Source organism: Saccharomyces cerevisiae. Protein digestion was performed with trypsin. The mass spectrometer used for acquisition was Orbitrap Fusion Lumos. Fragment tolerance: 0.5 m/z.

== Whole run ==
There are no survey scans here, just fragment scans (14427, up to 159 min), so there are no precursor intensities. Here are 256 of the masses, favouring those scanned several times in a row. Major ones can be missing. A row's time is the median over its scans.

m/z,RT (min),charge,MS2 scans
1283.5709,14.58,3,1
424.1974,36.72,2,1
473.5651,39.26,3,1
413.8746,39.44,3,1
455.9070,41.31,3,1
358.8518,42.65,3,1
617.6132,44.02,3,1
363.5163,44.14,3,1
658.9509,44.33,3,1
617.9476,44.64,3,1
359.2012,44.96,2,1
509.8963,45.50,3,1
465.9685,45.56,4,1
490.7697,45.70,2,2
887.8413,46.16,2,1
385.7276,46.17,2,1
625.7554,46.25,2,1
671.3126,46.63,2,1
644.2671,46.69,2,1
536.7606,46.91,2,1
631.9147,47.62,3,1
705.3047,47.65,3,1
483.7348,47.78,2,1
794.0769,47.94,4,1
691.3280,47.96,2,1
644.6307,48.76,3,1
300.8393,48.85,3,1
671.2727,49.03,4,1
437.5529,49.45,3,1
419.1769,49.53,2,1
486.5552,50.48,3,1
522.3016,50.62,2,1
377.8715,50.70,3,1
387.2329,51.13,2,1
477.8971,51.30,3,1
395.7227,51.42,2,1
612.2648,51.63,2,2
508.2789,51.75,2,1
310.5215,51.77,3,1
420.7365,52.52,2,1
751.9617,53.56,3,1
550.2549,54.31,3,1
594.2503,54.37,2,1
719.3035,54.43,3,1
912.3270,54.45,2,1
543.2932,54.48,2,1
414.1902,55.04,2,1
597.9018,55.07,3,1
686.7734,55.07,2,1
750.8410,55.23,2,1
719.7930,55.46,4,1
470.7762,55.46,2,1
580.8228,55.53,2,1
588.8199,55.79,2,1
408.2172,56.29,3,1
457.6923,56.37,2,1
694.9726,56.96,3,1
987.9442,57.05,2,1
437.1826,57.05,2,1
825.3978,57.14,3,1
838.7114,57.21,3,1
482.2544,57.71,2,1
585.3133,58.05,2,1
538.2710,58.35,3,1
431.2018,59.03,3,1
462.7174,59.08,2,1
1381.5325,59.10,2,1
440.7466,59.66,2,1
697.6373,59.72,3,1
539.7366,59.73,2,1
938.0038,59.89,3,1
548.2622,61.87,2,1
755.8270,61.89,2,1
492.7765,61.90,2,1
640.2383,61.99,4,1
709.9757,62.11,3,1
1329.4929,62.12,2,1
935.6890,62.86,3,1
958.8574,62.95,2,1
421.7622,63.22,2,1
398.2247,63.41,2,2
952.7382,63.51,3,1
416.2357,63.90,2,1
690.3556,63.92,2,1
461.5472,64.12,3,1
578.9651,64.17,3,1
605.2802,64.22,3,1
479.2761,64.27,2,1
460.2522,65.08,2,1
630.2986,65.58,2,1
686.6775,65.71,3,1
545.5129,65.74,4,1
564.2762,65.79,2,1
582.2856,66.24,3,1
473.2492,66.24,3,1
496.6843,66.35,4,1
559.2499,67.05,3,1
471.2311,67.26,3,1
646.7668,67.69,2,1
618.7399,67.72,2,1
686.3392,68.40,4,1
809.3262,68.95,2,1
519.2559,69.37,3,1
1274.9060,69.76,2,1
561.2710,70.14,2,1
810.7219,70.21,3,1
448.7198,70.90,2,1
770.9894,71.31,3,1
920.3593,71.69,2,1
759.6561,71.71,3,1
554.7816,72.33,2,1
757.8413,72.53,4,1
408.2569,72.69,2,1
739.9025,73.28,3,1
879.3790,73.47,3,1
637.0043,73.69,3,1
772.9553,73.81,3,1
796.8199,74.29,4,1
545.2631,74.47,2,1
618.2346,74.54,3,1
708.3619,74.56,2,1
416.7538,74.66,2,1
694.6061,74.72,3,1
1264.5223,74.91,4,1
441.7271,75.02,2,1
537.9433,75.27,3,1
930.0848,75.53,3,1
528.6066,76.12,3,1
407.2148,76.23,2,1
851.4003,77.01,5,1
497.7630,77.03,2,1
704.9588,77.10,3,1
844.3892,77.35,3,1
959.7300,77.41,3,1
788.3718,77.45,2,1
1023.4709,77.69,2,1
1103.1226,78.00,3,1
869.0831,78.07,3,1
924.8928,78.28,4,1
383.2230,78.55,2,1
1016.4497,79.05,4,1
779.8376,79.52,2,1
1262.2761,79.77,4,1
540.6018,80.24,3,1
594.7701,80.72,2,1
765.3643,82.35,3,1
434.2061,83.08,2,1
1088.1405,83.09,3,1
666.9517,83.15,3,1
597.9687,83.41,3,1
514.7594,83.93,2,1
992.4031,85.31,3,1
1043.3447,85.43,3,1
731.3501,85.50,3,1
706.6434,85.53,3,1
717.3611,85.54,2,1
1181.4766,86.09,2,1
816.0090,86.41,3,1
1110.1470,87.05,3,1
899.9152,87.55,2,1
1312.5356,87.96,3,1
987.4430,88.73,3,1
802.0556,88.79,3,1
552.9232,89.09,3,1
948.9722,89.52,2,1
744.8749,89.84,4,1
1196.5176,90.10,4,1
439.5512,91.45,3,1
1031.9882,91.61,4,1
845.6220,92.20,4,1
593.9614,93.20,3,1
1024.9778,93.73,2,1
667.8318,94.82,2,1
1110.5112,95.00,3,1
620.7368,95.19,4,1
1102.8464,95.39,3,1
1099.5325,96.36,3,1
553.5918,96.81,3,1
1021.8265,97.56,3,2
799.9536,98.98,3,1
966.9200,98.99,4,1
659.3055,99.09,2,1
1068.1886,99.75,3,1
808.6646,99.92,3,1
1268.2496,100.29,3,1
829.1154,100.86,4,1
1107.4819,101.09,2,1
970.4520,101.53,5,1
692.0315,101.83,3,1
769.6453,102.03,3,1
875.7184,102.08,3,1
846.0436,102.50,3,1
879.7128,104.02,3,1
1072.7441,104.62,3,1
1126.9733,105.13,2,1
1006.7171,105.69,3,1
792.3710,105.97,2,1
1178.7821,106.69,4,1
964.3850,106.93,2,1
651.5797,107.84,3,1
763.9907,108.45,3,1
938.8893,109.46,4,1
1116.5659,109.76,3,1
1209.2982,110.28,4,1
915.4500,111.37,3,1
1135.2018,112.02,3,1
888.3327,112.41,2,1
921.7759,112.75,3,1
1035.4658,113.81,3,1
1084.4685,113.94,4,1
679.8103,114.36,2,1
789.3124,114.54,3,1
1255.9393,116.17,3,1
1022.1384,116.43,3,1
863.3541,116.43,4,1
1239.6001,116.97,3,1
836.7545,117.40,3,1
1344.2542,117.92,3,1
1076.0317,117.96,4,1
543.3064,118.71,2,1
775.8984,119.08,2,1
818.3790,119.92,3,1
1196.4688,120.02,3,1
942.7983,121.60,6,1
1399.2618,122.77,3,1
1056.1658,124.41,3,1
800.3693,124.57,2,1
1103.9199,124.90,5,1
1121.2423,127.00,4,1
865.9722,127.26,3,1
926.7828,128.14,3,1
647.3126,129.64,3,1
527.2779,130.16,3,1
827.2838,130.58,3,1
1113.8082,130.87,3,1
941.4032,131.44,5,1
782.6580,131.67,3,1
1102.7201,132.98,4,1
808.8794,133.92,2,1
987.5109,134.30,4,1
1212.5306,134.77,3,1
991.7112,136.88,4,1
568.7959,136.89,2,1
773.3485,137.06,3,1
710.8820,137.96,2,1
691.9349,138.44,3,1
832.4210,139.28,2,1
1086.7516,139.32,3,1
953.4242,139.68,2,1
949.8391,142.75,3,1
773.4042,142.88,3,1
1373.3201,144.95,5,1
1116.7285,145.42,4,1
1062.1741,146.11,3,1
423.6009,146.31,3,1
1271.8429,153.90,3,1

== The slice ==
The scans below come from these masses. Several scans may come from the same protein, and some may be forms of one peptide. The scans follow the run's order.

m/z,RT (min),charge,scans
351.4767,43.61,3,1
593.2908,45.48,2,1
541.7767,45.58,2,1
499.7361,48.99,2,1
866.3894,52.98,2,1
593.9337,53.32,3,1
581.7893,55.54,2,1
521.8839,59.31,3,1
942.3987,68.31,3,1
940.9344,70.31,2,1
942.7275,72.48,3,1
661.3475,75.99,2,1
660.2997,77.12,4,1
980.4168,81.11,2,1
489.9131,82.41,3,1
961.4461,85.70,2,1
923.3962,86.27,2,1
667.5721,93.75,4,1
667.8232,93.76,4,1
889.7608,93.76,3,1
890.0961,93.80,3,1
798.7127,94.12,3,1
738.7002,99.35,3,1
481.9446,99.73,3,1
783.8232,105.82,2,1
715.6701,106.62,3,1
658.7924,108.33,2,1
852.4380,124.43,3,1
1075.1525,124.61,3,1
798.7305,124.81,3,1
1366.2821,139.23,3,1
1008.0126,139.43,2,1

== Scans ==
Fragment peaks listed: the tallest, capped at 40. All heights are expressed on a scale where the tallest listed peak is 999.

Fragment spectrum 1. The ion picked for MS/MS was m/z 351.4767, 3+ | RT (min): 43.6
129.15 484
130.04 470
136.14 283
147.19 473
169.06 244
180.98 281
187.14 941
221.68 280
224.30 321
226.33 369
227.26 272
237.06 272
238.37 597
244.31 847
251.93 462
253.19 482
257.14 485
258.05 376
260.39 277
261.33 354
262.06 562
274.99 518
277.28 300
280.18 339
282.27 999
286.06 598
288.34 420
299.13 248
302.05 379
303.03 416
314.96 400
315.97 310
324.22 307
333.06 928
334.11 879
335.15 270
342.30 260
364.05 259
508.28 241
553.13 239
Peaks accounted for: no ion series assigned
Candidate peptides: no confident match

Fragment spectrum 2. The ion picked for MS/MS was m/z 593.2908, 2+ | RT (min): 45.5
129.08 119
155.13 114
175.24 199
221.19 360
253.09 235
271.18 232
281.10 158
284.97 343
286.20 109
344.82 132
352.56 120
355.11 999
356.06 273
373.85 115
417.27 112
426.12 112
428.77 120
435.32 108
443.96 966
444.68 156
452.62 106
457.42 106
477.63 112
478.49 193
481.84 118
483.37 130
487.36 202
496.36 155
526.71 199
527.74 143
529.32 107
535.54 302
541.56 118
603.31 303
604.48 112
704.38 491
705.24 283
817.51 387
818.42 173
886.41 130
Peaks accounted for: 443.96 [y8-H2O++]; 704.38 [y6]; 817.51 [y7]; 603.31 [y5]; 705.24 [y6 isotope]; 271.18 [b3-H3PO4]; 487.36 [y9-H3PO4++]; 175.24 [y1]; 818.42 [y7 isotope]; 886.41 [y8-H2O]; 604.48 [y5 isotope]; 417.27 [y3]; 457.42 [b9-H3PO4++]
Candidate peptides:
* NS(+79.97)SITSVNKR | 0.70
* NSS(+79.97)ITSVNKR | 0.25
Protein: Suppressor of lethality of KEX2 GAS1 double null mutant protein 1 (SKG1, P36169)

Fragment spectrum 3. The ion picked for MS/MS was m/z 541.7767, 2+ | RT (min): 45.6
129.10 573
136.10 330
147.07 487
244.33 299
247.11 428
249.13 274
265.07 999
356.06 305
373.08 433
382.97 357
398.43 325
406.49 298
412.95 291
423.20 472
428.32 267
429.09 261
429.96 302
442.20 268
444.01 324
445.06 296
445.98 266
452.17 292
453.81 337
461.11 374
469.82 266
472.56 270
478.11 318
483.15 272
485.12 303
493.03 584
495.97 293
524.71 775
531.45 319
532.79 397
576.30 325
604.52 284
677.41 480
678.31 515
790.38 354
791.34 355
Peaks accounted for: 265.07 [a2]; 129.10 [y1-H2O]; 147.07 [y1]; 677.41 [y6]; 532.79 [precursor-H2O++]; 461.11 [y4]; 790.38 [y7]; 136.10 [immonium Y]; 576.30 [y5]
Candidate peptides:
* EYITDKADK | 0.99
Protein: 12 kDa heat shock protein (HSP12, P22943)

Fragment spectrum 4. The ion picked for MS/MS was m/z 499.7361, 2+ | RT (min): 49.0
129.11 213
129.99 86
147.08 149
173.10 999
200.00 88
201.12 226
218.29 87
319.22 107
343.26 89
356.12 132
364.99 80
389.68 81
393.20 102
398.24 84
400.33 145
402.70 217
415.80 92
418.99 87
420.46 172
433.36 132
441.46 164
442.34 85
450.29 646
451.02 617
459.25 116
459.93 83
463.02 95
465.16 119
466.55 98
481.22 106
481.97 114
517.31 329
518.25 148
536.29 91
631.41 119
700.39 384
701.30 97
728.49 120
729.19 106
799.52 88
Peaks accounted for: 173.10 [a2]; 450.29 [precursor-H3PO4++]; 700.39 [y7-H3PO4]; 517.31 [y5]; 201.12 [b2]; 129.11 [y1-H2O]; 147.08 [y1]; 518.25 [y5 isotope]; 465.16 [b4-NH3]; 631.41 [y6]; 319.22 [y3]; 481.22 [b5-H3PO4]; 701.30 [y7-H3PO4 isotope]; 799.52 [y8-H3PO4]; 218.29 [y2]
Candidate peptides:
* TVS(+79.97)NPTTAK | 0.95
Protein: Protein BIM1 (BIM1, P40013)

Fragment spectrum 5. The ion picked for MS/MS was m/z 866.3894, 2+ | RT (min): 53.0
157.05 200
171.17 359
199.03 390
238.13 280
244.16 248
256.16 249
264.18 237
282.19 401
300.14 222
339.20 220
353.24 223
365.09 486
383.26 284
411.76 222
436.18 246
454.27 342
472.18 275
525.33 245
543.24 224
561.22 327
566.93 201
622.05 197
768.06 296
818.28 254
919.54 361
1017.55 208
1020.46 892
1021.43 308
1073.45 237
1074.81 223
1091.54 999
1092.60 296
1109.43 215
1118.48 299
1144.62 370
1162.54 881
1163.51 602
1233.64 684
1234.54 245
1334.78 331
Peaks accounted for: 1091.54 [y11-H3PO4]; 1020.46 [y10-H3PO4]; 1162.54 [y12-H3PO4]; 1233.64 [y13-H3PO4]; 1163.51 [y12-H3PO4 isotope]; 282.19 [b3-H2O]; 199.03 [b2]; 919.54 [y9-H3PO4]; 171.17 [a2]; 454.27 [b5-H2O]; 1334.78 [y14-H3PO4]; 561.22 [y5]; 1021.43 [y10-H3PO4 isotope]; 1118.48 [y10]; 1092.60 [y11-H3PO4 isotope]; 383.26 [b4-H2O]; 472.18 [b5]; 818.28 [y8-H3PO4]; 244.16 [y2-H2O]; 525.33 [b6-H2O]; 1234.54 [y13-H3PO4 isotope]; 1073.45 [b12-H3PO4]; 543.24 [b6]; 300.14 [b3]; 1017.55 [y9]; 157.05 [y1-H2O]
Candidate peptides:
* TPTTAAATTTSS(+79.97)NANSR | 0.40
* TPTTAAATTTS(+79.97)SNANSR | 0.35
* TPTTAAATTT(+79.97)SSNANSR | 0.20
Protein: General negative regulator of transcription subunit 3 (NOT3, P06102)

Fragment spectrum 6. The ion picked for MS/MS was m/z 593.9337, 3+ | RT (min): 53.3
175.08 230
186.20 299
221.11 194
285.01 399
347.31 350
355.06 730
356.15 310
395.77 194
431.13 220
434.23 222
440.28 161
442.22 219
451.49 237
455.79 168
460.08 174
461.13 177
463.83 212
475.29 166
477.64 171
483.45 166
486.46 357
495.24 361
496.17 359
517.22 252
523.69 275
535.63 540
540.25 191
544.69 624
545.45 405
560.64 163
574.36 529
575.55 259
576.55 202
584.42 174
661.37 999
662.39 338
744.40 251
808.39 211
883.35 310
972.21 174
Peaks accounted for: 661.37 [y7]; 574.36 [y6]; 486.46 [b10++]; 347.31 [y3]; 662.39 [y7 isotope]; 883.35 [b9-H2O]; 575.55 [y6 isotope]; 517.22 [y5]; 451.49 [b9++]; 175.08 [y1]; 442.22 [b9-H2O++ or y4-H2O]; 808.39 [y8]; 440.28 [y9++]
Candidate peptides:
* RSSSTGT(+79.97)GSAM(+15.99)SGGLATR | 0.20
* RSSS(+79.97)TGTGSAM(+15.99)SGGLATR | 0.20
* RSS(+79.97)STGTGSAM(+15.99)SGGLATR | 0.20
* RS(+79.97)SSTGTGSAM(+15.99)SGGLATR | 0.20
Protein: Protein BIM1 (BIM1, P40013), if the peptide is right

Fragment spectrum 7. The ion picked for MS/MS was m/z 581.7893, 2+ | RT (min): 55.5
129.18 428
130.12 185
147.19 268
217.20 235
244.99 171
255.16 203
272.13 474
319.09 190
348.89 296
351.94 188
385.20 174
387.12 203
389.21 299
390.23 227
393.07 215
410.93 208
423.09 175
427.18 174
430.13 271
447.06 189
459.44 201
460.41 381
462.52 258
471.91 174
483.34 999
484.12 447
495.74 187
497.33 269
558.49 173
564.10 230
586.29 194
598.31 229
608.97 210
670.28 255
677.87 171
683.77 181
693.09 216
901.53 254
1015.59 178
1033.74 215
Peaks accounted for: 272.13 [y2]; 901.53 [y8]; 255.16 [y2-NH3]; 586.29 [y5]; 1015.59 [y9]; 385.20 [y3]; 244.99 [b2-NH3]
Candidate peptides:
* FNNSNNSIPR | 0.90
Protein: Styryl dye vacuolar localization protein 3 (SVL3, Q03088)

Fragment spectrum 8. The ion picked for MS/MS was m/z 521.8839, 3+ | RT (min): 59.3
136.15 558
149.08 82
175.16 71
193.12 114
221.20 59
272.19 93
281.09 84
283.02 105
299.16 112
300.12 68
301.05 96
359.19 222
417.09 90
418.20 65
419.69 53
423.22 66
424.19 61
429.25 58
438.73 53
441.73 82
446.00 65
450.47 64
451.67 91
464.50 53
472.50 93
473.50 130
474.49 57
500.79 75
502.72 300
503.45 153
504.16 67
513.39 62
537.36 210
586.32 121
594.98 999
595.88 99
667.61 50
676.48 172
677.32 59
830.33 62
Peaks accounted for: 136.15 [immonium Y]; 502.72 [y9++]; 359.19 [y3]; 586.32 [y10++]; 272.19 [y2]; 175.16 [y1]; 464.50 [b9++]
Candidate peptides:
* GGYDS(+79.97)PRGGYDSPR | 0.98
Protein: Serine/arginine (SR)-type shuttling mRNA binding protein NPL3 (NPL3, Q01560)

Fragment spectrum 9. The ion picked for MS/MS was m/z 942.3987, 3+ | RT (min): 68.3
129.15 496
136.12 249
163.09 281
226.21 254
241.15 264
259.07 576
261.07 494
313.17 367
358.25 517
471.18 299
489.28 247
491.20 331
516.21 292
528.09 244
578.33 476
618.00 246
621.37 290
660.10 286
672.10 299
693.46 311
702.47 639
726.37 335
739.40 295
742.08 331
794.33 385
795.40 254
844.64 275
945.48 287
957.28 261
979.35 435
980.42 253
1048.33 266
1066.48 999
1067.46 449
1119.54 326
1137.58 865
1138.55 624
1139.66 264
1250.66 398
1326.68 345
Peaks accounted for: 1066.48 [y10]; 1137.58 [y11]; 702.47 [b14++]; 1138.55 [y11 isotope]; 259.07 [b3]; 358.25 [b4]; 129.15 [y1-H2O]; 261.07 [y2]; 578.33 [y5]; 1067.46 [y10 isotope]; 979.35 [y9]; 1250.66 [y12]; 794.33 [y7]; 491.20 [y4]; 693.46 [b14-H2O++]; 945.48 [b10]; 844.64 [b17++]; 1048.33 [y10-H2O]; 241.15 [b3-H2O]; 795.40 [y7 isotope]; 980.42 [y9 isotope]
Candidate peptides:
* SNGVQDDGGDNDNDATIASANSESTENK | 0.90
Protein: Chromatin structure-remodeling complex protein RSC58 (RSC58, Q07979)

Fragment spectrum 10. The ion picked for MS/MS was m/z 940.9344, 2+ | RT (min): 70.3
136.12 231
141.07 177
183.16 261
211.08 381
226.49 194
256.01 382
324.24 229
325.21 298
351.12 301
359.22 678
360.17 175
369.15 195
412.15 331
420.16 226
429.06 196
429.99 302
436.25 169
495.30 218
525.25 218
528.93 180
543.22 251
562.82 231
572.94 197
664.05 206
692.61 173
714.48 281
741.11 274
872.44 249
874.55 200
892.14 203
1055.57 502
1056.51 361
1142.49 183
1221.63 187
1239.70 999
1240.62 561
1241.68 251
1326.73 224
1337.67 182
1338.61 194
Peaks accounted for: 1239.70 [y13-H3PO4]; 359.22 [y3]; 1055.57 [y11-H3PO4]; 211.08 [b2]; 1056.51 [y10]; 351.12 [b4-H2O]; 183.16 [a2]; 543.22 [b6]; 872.44 [y8]; 1326.73 [y14-H3PO4]; 525.25 [b6-H2O]; 664.05 [y14-H3PO4++]; 369.15 [b4]; 1142.49 [y12-H3PO4]; 1337.67 [y13]; 528.93 [y10++]; 360.17 [y3 isotope]; 436.25 [y9-H3PO4++]
Candidate peptides:
* LPASSSPSPSPTSSAS(+79.97)PSR picked at isotope +1 | 0.60
* LPASSSPSPSPTSS(+79.97)ASPSR picked at isotope +1 | 0.10
* LPASSSPSPS(+79.97)PTSSASPSR picked at isotope +1 | 0.10
* LPASSSPSPSPTS(+79.97)SASPSR picked at isotope +1 | 0.10
Protein: GLC7-interacting protein 4 (GIP4, P39732)

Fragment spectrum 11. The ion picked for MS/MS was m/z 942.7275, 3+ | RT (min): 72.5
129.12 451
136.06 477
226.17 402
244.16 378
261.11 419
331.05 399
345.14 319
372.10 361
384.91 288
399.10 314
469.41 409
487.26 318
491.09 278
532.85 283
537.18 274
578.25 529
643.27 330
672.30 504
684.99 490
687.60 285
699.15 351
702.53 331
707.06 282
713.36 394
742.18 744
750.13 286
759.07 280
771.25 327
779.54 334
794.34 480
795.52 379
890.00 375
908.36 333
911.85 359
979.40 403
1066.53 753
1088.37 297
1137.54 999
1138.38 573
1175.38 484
Compared with scan 9, this peptide measures about 0.99 Da heavier. Shared peaks include that scan's b14++, y2, y4, y5, y7, y9, y10 and y11.
Peaks accounted for: 1137.54 [y11]; 1066.53 [y10]; 1138.38 [y11 isotope]; 578.25 [y5]; 1175.38 [b12]; 794.34 [y7]; 129.12 [y1-H2O]; 261.11 [y2]; 979.40 [y9]; 908.36 [y8]; 702.53 [b14++]; 487.26 [b5]; 491.09 [y4]
Candidate peptides:
* SN(+0.98)GVQDDGGDNDNDATIASANSESTENK | 0.70
* SNGVQ(+0.98)DDGGDNDNDATIASANSESTENK | 0.05
Protein: Chromatin structure-remodeling complex protein RSC58 (RSC58, Q07979), if the peptide is right

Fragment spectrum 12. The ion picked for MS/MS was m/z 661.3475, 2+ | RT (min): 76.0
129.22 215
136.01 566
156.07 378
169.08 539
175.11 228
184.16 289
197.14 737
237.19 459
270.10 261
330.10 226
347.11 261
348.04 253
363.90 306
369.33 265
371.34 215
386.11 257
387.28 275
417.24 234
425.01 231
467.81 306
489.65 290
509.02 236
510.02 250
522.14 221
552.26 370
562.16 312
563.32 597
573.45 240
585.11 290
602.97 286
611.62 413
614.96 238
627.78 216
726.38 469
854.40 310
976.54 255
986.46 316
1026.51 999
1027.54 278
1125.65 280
Peaks accounted for: 1026.51 [y9]; 197.14 [b2]; 563.32 [y10++]; 169.08 [a2]; 726.38 [y6]; 611.62 [y11++]; 854.40 [y7]; 363.90 [y6++]; 602.97 [y11-H2O++]; 1125.65 [y10]; 1027.54 [y9 isotope]; 417.24 [y3]; 175.11 [y1]
Candidate peptides:
* VPVGDQPPDIER | 0.99
Protein: Vacuolar protein sorting-associated protein 1 (VPS1, P21576)

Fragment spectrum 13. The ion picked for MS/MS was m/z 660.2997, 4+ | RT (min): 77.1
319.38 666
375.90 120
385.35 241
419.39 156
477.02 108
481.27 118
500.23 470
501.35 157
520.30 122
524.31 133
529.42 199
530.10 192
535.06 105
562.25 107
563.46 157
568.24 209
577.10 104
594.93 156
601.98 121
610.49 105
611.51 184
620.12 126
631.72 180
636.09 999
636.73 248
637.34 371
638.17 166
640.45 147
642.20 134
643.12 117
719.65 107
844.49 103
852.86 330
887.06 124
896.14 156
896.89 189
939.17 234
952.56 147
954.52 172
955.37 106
Peaks accounted for: 636.09 [precursor-H3PO4++++]; 319.38 [y5++]; 500.23 [y4]; 637.34 [y5]; 852.86 [b14-H3PO4++]; 385.35 [y3]; 568.24 [y14+++]; 954.52 [b8-H3PO4]; 638.17 [y5 isotope]; 501.35 [y4 isotope]; 419.39 [y7++]; 896.14 [b15-H3PO4++]; 952.56 [y8]; 375.90 [y6++]; 481.27 [b4-H3PO4]; 477.02 [y8++]; 562.25 [b4-NH3 or y14-H2O+++]; 955.37 [b8-H3PO4 isotope]
Candidate peptides:
* RQIT(+79.97)NEDDERYGEDSIHDLPR | 0.85
* RQITNEDDERY(+79.97)GEDSIHDLPR | 0.10
Protein: Uncharacterized protein YPL077C (YPL077C, Q02831)

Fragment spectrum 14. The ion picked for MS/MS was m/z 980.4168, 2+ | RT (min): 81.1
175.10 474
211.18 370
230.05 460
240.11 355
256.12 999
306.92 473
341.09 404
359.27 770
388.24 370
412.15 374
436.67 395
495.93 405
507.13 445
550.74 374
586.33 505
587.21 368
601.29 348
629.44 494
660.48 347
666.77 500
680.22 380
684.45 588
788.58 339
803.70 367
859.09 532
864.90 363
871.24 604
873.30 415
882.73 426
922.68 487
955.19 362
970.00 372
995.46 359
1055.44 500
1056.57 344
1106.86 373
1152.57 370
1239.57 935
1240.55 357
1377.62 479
Peaks accounted for: 1239.57 [y13-H3PO4]; 359.27 [y3]; 684.45 [y6]; 586.33 [y6-H3PO4]; 1055.44 [y11-H3PO4]; 175.10 [y1]; 211.18 [b2]; 1240.55 [y12]
Candidate peptides:
* LPASSS(+79.97)PSPSPTSSAS(+79.97)PSR | 0.40
* LPAS(+79.97)SSPSPSPTSSAS(+79.97)PSR | 0.15
* LPASSSPS(+79.97)PSPTSSAS(+79.97)PSR | 0.15
* LPASS(+79.97)SPSPSPTSSAS(+79.97)PSR | 0.10
Protein: GLC7-interacting protein 4 (GIP4, P39732), if the peptide is right

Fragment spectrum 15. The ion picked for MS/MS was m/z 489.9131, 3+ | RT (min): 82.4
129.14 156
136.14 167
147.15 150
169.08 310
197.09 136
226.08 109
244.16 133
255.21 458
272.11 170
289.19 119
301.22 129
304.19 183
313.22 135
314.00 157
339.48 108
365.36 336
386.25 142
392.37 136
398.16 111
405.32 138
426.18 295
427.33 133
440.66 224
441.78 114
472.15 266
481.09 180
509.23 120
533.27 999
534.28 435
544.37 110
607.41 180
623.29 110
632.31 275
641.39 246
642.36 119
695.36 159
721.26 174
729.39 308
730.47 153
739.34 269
Peaks accounted for: 533.27 [y4]; 534.28 [y4 isotope]; 365.36 [y6++]; 729.39 [y6]; 426.18 [b4-H3PO4]; 632.31 [y5]; 739.34 [b6]; 721.26 [b6-H2O]; 272.11 [y2]; 129.14 [a1]; 730.47 [y6 isotope]; 386.25 [y3]; 313.22 [b5++ or b3-H3PO4]; 244.16 [b2]; 226.08 [b2-H2O]
Candidate peptides:
* RSS(+79.97)ITNPVFNPR | 0.60
* RS(+79.97)SITNPVFNPR | 0.25
* RSSIT(+79.97)NPVFNPR | 0.15
Protein: Target of rapamycin complex 2 subunit AVO2 (AVO2, Q04749)

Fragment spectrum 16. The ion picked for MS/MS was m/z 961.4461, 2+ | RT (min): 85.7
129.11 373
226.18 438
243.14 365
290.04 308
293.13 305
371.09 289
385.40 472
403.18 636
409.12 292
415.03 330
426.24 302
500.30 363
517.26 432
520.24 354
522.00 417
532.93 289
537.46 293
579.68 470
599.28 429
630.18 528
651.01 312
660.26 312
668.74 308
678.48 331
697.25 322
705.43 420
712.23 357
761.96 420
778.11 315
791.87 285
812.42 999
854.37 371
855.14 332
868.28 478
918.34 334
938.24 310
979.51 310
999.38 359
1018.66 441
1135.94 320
Peaks accounted for: 403.18 [b4]; 630.18 [y6]; 517.26 [y5]; 129.11 [y1-H2O]
Candidate peptides:
* ISSDLS(+79.97)S(+79.97)NKTVLGNAQK | 0.35
* ISSDLS(+79.97)SNKT(+79.97)VLGNAQK | 0.10
* ISSDLSS(+79.97)NKT(+79.97)VLGNAQK | 0.05
Protein: Bud site selection protein 3 (BUD3, P25558), if the peptide is right

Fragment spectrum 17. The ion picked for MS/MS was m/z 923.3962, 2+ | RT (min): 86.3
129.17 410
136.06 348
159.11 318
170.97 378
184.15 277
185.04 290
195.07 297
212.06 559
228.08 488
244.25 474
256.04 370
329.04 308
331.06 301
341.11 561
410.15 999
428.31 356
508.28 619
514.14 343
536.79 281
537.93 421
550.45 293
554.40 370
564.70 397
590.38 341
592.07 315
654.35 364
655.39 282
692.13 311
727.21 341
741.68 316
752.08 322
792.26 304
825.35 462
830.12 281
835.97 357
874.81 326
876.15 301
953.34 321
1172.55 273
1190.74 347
Peaks accounted for: 410.15 [y4-H3PO4]; 508.28 [y4]; 228.08 [b3-H2O]; 244.25 [y2]; 129.17 [y1-H2O]; 428.31 [y9-H3PO4++]; 874.81 [precursor-H3PO4++]; 752.08 [y15-H3PO4++]; 953.34 [y9]; 159.11 [b2]; 692.13 [y6]; 329.04 [b4-H3PO4]
Candidate peptides:
* SAST(+79.97)PNPSASSSLAPS(+79.97)PK | 0.20
* SASTPNPS(+79.97)ASSSLAPS(+79.97)PK | 0.20
* SAS(+79.97)TPNPSASSSLAPS(+79.97)PK | 0.15
* SASTPNPSAS(+79.97)SSLAPS(+79.97)PK | 0.05
Protein: GLC7-interacting protein 4 (GIP4, P39732), if the peptide is right

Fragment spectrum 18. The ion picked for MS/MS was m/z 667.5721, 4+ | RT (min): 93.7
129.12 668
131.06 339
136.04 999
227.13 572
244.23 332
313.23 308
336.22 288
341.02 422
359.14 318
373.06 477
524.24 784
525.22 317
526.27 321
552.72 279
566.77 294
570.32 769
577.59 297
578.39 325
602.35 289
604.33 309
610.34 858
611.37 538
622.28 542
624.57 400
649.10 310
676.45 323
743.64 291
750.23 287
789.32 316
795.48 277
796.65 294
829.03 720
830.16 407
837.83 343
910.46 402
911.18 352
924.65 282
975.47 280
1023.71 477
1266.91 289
Peaks accounted for: 136.04 [immonium Y]; 610.34 [y5]; 524.24 [b6-H3PO4]; 829.03 [y15++]; 129.12 [y1-H2O]; 622.28 [b6]; 1023.71 [y9]; 910.46 [y16++]; 244.23 [y2]; 525.22 [b6-H3PO4 isotope]; 313.23 [b4-H3PO4]; 1266.91 [y11]; 750.23 [b8-H3PO4]; 924.65 [y8]; 975.47 [y17++]; 795.48 [y7]
Candidate peptides:
* S(+79.97)AATPNPEYGDAFQDVEGKPLRPK | 0.50
* SAAT(+79.97)PNPEYGDAFQDVEGKPLRPK | 0.50
Protein: Transcriptional modulator WTM2 (WTM2, Q12206)

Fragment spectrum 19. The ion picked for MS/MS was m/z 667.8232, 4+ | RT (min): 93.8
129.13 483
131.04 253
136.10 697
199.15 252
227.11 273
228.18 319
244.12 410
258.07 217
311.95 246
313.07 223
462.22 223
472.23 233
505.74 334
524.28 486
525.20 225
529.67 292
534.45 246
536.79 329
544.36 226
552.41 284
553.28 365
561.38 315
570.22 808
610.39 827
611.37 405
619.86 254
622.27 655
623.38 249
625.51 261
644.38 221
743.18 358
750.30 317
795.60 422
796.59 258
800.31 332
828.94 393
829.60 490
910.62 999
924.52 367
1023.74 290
Peaks accounted for: 910.62 [y16++]; 610.39 [y5]; 136.10 [immonium Y]; 622.27 [b6]; 524.28 [b6-H3PO4]; 129.13 [y1-H2O]; 795.60 [y7]; 244.12 [y2]; 611.37 [y5 isotope]; 828.94 [y15++]; 924.52 [y8]; 553.28 [y15+++]; 743.18 [y13++]; 800.31 [y14++]; 750.30 [b8-H3PO4]; 1023.74 [y9 or y18++]; 227.11 [y2-NH3]; 796.59 [y7 isotope]; 623.38 [b6 isotope]; 472.23 [y12+++]; 525.20 [b6-H3PO4 isotope]
Candidate peptides:
* S(+79.97)AATPNPEYGDAFQDVEGKPLRPK picked at isotope +1 | 0.50
* SAAT(+79.97)PNPEYGDAFQDVEGKPLRPK picked at isotope +1 | 0.50
Protein: Transcriptional modulator WTM2 (WTM2, Q12206)

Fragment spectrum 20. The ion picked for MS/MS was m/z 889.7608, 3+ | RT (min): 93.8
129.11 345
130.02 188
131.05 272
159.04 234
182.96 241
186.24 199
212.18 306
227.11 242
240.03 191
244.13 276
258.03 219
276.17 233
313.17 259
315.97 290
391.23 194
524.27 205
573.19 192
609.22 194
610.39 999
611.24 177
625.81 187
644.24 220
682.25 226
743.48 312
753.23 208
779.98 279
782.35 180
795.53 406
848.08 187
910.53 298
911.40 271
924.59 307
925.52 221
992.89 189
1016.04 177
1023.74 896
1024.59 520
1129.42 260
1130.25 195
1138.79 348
Peaks accounted for: 610.39 [y5]; 1023.74 [y9 or y18++]; 795.53 [y7]; 1138.79 [y10]; 129.11 [y1-H2O]; 924.59 [y8]; 212.18 [b3-H2O]; 910.53 [y16++]; 244.13 [y2]; 131.05 [a2]; 1129.42 [y20++]; 313.17 [b4-H3PO4]; 227.11 [y2-NH3]; 159.04 [b2]; 925.52 [y8 isotope]; 753.23 [y20+++]; 524.27 [b6-H3PO4]; 611.24 [y5 isotope]
Candidate peptides:
* SAAT(+79.97)PNPEYGDAFQDVEGKPLRPK | 0.85
* S(+79.97)AATPNPEYGDAFQDVEGKPLRPK | 0.05
Protein: Transcriptional modulator WTM2 (WTM2, Q12206)

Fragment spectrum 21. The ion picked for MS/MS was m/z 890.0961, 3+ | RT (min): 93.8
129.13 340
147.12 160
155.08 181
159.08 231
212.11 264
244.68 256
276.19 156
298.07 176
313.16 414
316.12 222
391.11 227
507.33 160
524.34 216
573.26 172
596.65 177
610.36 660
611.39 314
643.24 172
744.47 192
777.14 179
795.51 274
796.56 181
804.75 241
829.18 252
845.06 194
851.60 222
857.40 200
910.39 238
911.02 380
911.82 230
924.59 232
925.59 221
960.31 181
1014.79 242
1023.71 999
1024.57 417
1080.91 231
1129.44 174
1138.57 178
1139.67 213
Peaks accounted for: 1023.71 [y9 or y18++]; 610.36 [y5]; 313.16 [b4-H3PO4]; 129.13 [y1-H2O]; 611.39 [y5 isotope]; 795.51 [y7]; 212.11 [b3-H2O]; 829.18 [y15++]; 910.39 [y16++]; 924.59 [y8]; 1080.91 [y19++]; 159.08 [b2]; 524.34 [b6-H3PO4]; 857.40 [precursor-H3PO4+++]; 796.56 [y7 isotope]; 1138.57 [y10]; 1129.44 [y20++]; 147.12 [y1]
Candidate peptides:
* SAAT(+79.97)PNPEYGDAFQDVEGKPLRPK picked at isotope +1 | 0.90
* S(+79.97)AATPNPEYGDAFQDVEGKPLRPK picked at isotope +1 | 0.10
Protein: Transcriptional modulator WTM2 (WTM2, Q12206)

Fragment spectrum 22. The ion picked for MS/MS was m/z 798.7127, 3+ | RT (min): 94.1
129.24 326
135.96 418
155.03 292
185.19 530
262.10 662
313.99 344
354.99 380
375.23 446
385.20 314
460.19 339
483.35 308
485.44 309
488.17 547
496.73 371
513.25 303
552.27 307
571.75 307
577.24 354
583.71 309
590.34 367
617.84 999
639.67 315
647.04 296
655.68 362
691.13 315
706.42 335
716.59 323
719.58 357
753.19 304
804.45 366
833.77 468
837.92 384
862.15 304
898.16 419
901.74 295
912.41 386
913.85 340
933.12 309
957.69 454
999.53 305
Peaks accounted for: 262.10 [b2]; 488.17 [b4]; 957.69 [b9]; 375.23 [b3]; 719.58 [y14++]; 385.20 [y3]; 862.15 [y17++]
Candidate peptides:
* M(+15.99)NLLPSTPSSISSAGS(+79.97)PNTAHTK | 0.25
* M(+15.99)NLLPSTPSSISS(+79.97)AGSPNTAHTK | 0.15
* M(+15.99)NLLPSTPSSIS(+79.97)SAGSPNTAHTK | 0.10
* M(+15.99)NLLPST(+79.97)PSSISSAGSPNTAHTK | 0.10
Protein: Transcription factor PDR1 (PDR1, P12383), if the peptide is right

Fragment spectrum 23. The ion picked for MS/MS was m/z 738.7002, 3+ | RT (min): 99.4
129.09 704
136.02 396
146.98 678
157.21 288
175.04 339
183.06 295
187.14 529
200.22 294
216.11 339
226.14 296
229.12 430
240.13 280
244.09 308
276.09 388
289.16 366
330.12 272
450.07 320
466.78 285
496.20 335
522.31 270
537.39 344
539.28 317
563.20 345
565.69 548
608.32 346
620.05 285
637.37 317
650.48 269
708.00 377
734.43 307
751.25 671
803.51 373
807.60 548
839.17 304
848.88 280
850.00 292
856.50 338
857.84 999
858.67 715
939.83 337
Peaks accounted for: 129.09 [y1-H2O]; 146.98 [y1]; 807.60 [y15-H3PO4++]; 276.09 [y2]; 289.16 [b3]; 175.04 [b2]; 856.50 [y15++]; 734.43 [y6]; 157.21 [b2-H2O]; 466.78 [y12+++]; 848.88 [b16++]; 650.48 [y12-H3PO4++]
Candidate peptides:
* SSNITISNAVGRLS(+79.97)SEEIEK | 0.70
* SSNITISNAVGRLSS(+79.97)EEIEK | 0.25
Protein: Ribosome-associated molecular chaperone SSB1 (SSB1, P11484) (or a close relative)

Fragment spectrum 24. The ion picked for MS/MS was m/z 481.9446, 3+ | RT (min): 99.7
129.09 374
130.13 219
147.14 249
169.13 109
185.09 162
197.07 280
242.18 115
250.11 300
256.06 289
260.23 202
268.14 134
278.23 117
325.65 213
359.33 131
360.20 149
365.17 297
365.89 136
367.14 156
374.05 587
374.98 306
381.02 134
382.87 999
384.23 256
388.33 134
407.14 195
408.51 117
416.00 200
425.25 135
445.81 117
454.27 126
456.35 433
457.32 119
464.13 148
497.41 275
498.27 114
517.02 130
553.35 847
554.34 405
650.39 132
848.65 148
Peaks accounted for: 553.35 [y5]; 456.35 [y4]; 554.34 [y5 isotope]; 129.09 [y1-H2O]; 497.41 [b5]; 384.23 [b4]; 147.14 [y1]; 325.65 [y6++]; 260.23 [y2]; 360.20 [y7-H3PO4++]; 388.33 [b7-H2O++]; 650.39 [y6]; 359.33 [y3]; 517.02 [y10-H3PO4++]; 457.32 [y4 isotope]; 242.18 [b2]; 498.27 [b5 isotope]
Candidate peptides:
* KLAALES(+79.97)PPPVLK picked at isotope +1 | 0.99
Protein: Vacuolar protein sorting-associated protein 1 (VPS1, P21576)

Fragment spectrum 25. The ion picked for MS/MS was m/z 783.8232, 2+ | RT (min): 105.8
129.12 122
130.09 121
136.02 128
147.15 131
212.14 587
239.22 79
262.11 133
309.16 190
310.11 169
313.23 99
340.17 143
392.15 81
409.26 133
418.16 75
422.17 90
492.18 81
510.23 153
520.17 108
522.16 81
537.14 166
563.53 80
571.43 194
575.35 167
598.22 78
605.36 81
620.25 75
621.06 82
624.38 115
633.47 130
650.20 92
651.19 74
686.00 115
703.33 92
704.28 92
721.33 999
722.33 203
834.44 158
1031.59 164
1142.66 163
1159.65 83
Peaks accounted for: 721.33 [y6]; 212.14 [b3-H3PO4]; 722.33 [y6 isotope]; 310.11 [b3]; 1031.59 [y9-H3PO4]; 834.44 [y7]; 510.23 [y4]; 340.17 [b4-H3PO4]; 262.11 [y2]; 409.26 [y3]; 147.15 [y1]; 129.12 [y1-H2O]; 624.38 [y5]; 704.28 [y6-NH3]; 703.33 [y6-H2O]; 1159.65 [y10-H3PO4]; 392.15 [y3-NH3]; 492.18 [y4-H2O]; 239.22 [b2]; 620.25 [y10-H2O++]; 418.16 [y7++]
Candidate peptides:
* S(+79.97)AAQS(+79.97)QLPNTFDK | 0.99
Protein: Suppressor of lethality of KEX2 GAS1 double null mutant protein 1 (SKG1, P36169)

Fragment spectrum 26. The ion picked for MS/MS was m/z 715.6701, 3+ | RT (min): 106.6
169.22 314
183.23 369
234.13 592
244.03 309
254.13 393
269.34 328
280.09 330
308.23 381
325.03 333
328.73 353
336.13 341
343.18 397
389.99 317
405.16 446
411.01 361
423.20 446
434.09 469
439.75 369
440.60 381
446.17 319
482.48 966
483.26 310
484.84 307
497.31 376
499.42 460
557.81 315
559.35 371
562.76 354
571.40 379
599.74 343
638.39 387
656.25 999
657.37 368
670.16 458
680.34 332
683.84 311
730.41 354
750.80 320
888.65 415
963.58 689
Peaks accounted for: 656.25 [y6]; 963.58 [y9]; 234.13 [y2]; 559.35 [y5]; 657.37 [y6 isotope]
Candidate peptides:
* QTEDSTANS(+79.97)PAPPLPPLDSK | 0.35
* QTEDS(+79.97)TANSPAPPLPPLDSK | 0.10
* QT(+79.97)EDSTANSPAPPLPPLDSK | 0.10
* QTEDST(+79.97)ANSPAPPLPPLDSK | 0.05
Protein: Vacuolar-sorting protein BRO1 (BRO1, P48582), if the peptide is right

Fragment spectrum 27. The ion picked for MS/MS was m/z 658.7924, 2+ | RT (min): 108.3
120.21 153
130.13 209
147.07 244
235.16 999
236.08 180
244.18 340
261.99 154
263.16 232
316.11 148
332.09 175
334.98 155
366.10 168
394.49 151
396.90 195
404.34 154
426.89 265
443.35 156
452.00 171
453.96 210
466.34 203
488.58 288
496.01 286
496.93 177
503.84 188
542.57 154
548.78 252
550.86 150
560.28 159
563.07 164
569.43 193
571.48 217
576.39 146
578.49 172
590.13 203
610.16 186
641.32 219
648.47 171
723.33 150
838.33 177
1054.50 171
Peaks accounted for: 235.16 [a2]; 244.18 [y2-H2O]; 496.01 [y4]; 147.07 [y1]; 263.16 [b2]; 130.13 [y1-NH3]; 610.16 [y5]; 838.33 [y7]; 332.09 [b3-H2O]; 1054.50 [y9]; 261.99 [y2]; 120.21 [immonium F]; 723.33 [y6]
Candidate peptides:
* DFSEDLNSFDK | 0.99
Protein: Uncharacterized protein YMR074C (YMR074C, Q04773)

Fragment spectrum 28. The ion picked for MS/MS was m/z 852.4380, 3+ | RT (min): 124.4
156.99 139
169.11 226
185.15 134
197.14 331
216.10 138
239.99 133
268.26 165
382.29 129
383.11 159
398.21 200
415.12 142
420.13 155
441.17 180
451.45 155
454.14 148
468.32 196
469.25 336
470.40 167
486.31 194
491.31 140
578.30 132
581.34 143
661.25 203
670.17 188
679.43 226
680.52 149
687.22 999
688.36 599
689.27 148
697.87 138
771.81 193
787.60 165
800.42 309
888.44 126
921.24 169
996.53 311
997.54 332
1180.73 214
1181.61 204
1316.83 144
Peaks accounted for: 687.22 [y7]; 469.25 [b6-NH3]; 996.53 [y10]; 800.42 [y8]; 169.11 [b2-NH3]; 679.43 [b15-H2O++ or b8-NH3]; 1180.73 [y12]; 398.21 [b5-NH3 or b9++]; 468.32 [b6-H2O]; 486.31 [b6]; 420.13 [y4]; 581.34 [b7-H2O]; 415.12 [b5]; 491.31 [y5]; 216.10 [y2-H2O]
Candidate peptides:
* NATGAAIPVAGPSST(+79.97)PSPVIPVADASK | 0.50
* NATGAAIPVAGPSS(+79.97)TPSPVIPVADASK | 0.20
* NATGAAIPVAGPS(+79.97)STPSPVIPVADASK | 0.15
Protein: General negative regulator of transcription subunit 3 (NOT3, P06102)

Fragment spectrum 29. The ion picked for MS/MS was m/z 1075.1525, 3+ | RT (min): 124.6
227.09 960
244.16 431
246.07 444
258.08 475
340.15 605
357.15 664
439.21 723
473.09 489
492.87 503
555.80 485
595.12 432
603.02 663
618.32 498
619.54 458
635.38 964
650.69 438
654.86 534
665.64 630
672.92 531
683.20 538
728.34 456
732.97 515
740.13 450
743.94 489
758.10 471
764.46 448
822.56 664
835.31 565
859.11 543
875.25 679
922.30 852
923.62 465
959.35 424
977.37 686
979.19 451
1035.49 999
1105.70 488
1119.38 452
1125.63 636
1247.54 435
Peaks accounted for: 1035.49 [y9]; 635.38 [y5]; 922.30 [y8]; 357.15 [b3]; 835.31 [y7]; 764.46 [y6]; 246.07 [y2]; 1247.54 [y11]; 244.16 [b2]
Candidate peptides:
* NELMKTSC(+57.02)GS(+79.97)PC(+57.02)YAAPELVISAEPYEAR | 0.55
* NELMKTS(+79.97)C(+57.02)GSPC(+57.02)YAAPELVISAEPYEAR | 0.15
* NELMKT(+79.97)SC(+57.02)GSPC(+57.02)YAAPELVISAEPYEAR | 0.10
* NELMKTSC(+57.02)GSPC(+57.02)Y(+79.97)AAPELVISAEPYEAR | 0.05
Protein: Fatty acyl-CoA synthetase and RNA processing-associated kinase 1 (FRK1, Q03002)

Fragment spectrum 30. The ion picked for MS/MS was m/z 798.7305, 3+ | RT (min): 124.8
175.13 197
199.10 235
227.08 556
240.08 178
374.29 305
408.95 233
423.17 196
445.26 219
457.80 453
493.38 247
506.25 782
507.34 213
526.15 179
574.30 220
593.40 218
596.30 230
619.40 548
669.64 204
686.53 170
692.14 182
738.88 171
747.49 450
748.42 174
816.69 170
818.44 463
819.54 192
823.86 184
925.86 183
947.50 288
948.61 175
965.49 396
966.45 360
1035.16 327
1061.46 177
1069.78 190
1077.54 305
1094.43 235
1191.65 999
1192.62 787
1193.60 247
Peaks accounted for: 1191.65 [y10]; 1192.62 [y10 isotope]; 506.25 [y4]; 619.40 [y5]; 818.44 [y7]; 747.49 [y6]; 965.49 [y8]; 374.29 [y6++]; 1077.54 [y9-NH3]; 947.50 [y8-H2O]; 1094.43 [y9]; 596.30 [y10++]; 445.26 [b8++]; 593.40 [b11-H2O++]; 507.34 [y4 isotope]; 175.13 [y1]; 423.17 [b4]; 819.54 [y7 isotope]; 1069.78 [y19-H3PO4++ or y18++]; 948.61 [y8-H2O isotope]; 748.42 [y6 isotope]
Candidate peptides:
* SAPS(+79.97)PVRNNSLPEFAQLPSFR | 0.75
* S(+79.97)APSPVRNNSLPEFAQLPSFR | 0.15
* SAPSPVRNNS(+79.97)LPEFAQLPSFR | 0.05
Protein: Transcription factor PDR1 (PDR1, P12383)

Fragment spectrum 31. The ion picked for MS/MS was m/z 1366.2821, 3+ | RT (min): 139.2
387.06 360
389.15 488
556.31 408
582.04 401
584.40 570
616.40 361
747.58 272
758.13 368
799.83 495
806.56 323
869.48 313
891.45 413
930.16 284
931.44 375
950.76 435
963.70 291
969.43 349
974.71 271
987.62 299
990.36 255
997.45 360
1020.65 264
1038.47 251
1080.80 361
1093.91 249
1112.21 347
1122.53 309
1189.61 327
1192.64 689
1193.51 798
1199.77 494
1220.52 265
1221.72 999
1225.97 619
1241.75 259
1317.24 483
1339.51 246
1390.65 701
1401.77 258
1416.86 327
Peaks accounted for: 584.40 [b5]; 389.15 [y3]; 950.76 [b17-H3PO4++]; 1416.86 [b12]; 806.56 [y7]; 747.58 [b6]; 1220.52 [b10]; 990.36 [b8]
Candidate peptides:
* RQISVYDQMVPVIS(+79.97)DEGPNFFADPSSDTNTSNDQNK picked at isotope +1 | 0.30
* RQISVYDQMVPVISDEGPNFFADPS(+79.97)SDTNTSNDQNK picked at isotope +1 | 0.15
* RQISVYDQMVPVISDEGPNFFADPSS(+79.97)DTNTSNDQNK picked at isotope +1 | 0.15
* RQISVYDQMVPVISDEGPNFFADPSSDTNTS(+79.97)NDQNK picked at isotope +1 | 0.10
Protein: Suppressor of lethality of KEX2 GAS1 double null mutant protein 1 (SKG1, P36169), if the peptide is right

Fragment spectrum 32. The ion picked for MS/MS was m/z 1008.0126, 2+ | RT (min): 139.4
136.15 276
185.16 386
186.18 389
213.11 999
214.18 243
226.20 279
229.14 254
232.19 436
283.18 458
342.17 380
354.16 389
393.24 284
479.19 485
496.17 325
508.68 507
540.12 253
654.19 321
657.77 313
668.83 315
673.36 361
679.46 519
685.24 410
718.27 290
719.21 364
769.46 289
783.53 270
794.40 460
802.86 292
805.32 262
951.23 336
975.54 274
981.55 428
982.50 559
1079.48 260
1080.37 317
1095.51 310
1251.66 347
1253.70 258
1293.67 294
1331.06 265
Peaks accounted for: 213.11 [b2]; 982.50 [y8]; 981.55 [y9-H3PO4]; 185.16 [a2]; 342.17 [b3]; 1251.66 [y12-H3PO4]; 1095.51 [y10-H3PO4]; 718.27 [y6]; 393.24 [y3]; 805.32 [b8-NH3]; 1079.48 [y9]; 540.12 [y9++]
Candidate peptides:
* LVEVPQGVNPPS(+79.97)PLDAFR | 0.99
Protein: General negative regulator of transcription subunit 3 (NOT3, P06102)

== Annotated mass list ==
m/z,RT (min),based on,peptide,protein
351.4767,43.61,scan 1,no label,-
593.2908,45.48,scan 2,NS(+79.97)SITSVNKR (site uncertain),SKG1
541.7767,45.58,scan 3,EYITDKADK,HSP12
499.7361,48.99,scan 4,TVS(+79.97)NPTTAK,BIM1
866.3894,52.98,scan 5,TPTTAAATTTSS(+79.97)NANSR (site uncertain),NOT3
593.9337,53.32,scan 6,RSSSTGT(+79.97)GSAM(+15.99)SGGLATR (only a guess),"BIM1, if the peptide is right"
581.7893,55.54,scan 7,FNNSNNSIPR,SVL3
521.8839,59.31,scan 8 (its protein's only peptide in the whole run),GGYDS(+79.97)PRGGYDSPR,NPL3 (rests on one peptide)
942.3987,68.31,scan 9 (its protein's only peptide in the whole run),SNGVQDDGGDNDNDATIASANSESTENK,RSC58 (rests on one peptide)
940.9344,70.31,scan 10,LPASSSPSPSPTSSAS(+79.97)PSR picked at isotope +1 (site uncertain),GIP4
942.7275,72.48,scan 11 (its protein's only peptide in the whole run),SN(+0.98)GVQDDGGDNDNDATIASANSESTENK (uncertain),"RSC58, if the peptide is right (rests on one peptide)"
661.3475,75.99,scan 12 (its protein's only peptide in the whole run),VPVGDQPPDIER,VPS1 (rests on one peptide)
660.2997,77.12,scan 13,RQIT(+79.97)NEDDERYGEDSIHDLPR (site uncertain),YPL077C
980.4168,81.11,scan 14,LPASSS(+79.97)PSPSPTSSAS(+79.97)PSR (only a guess),"GIP4, if the peptide is right"
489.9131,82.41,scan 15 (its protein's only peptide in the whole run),RSS(+79.97)ITNPVFNPR (site uncertain),AVO2 (rests on one peptide)
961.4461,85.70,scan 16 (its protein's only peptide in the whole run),ISSDLS(+79.97)S(+79.97)NKTVLGNAQK (only a guess),"BUD3, if the peptide is right (rests on one peptide)"
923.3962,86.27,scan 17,SAST(+79.97)PNPSASSSLAPS(+79.97)PK (only a guess),"GIP4, if the peptide is right"
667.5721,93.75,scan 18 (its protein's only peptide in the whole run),S(+79.97)AATPNPEYGDAFQDVEGKPLRPK (site uncertain),WTM2 (rests on one peptide)
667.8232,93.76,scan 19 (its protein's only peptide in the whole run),S(+79.97)AATPNPEYGDAFQDVEGKPLRPK picked at isotope +1 (site uncertain),WTM2 (rests on one peptide)
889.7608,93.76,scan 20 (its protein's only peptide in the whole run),SAAT(+79.97)PNPEYGDAFQDVEGKPLRPK (site uncertain),WTM2 (rests on one peptide)
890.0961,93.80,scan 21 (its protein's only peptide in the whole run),SAAT(+79.97)PNPEYGDAFQDVEGKPLRPK picked at isotope +1 (site uncertain),WTM2 (rests on one peptide)
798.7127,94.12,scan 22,M(+15.99)NLLPSTPSSISSAGS(+79.97)PNTAHTK (only a guess),"PDR1, if the peptide is right"
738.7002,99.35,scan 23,SSNITISNAVGRLS(+79.97)SEEIEK (site uncertain),SSB1 (or a close relative)
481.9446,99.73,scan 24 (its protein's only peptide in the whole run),KLAALES(+79.97)PPPVLK picked at isotope +1,VPS1 (rests on one peptide)
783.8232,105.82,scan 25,S(+79.97)AAQS(+79.97)QLPNTFDK,SKG1
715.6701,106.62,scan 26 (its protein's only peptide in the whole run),QTEDSTANS(+79.97)PAPPLPPLDSK (only a guess),"BRO1, if the peptide is right (rests on one peptide)"
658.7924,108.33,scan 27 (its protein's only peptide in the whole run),DFSEDLNSFDK,YMR074C (rests on one peptide)
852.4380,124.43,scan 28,NATGAAIPVAGPSST(+79.97)PSPVIPVADASK (site uncertain),NOT3
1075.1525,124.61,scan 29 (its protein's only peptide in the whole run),NELMKTSC(+57.02)GS(+79.97)PC(+57.02)YAAPELVISAEPYEAR (site uncertain),FRK1 (rests on one peptide)
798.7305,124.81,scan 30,SAPS(+79.97)PVRNNSLPEFAQLPSFR (site uncertain),PDR1
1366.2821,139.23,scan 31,RQISVYDQMVPVIS(+79.97)DEGPNFFADPSSDTNTSNDQNK picked at isotope +1 (only a guess),"SKG1, if the peptide is right"
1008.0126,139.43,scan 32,LVEVPQGVNPPS(+79.97)PLDAFR,NOT3

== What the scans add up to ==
- Scans 2 and 25: 2 peptides of Suppressor of lethality of KEX2 GAS1 double null mutant protein 1 (SKG1, P36169). These scans cover residues 255-264 and 276-288 of its 355 residues. Scan 31 may belong here too.
- Scans 5, 28 and 32: 3 peptides of General negative regulator of transcription subunit 3 (NOT3, P06102). These scans cover residues 291-317, 431-447 and 646-663 of its 836 residues.
- Scans 12 and 24: 2 peptides of Vacuolar protein sorting-associated protein 1 (VPS1, P21576). These scans cover residues 185-196 and 593-605 of its 704 residues.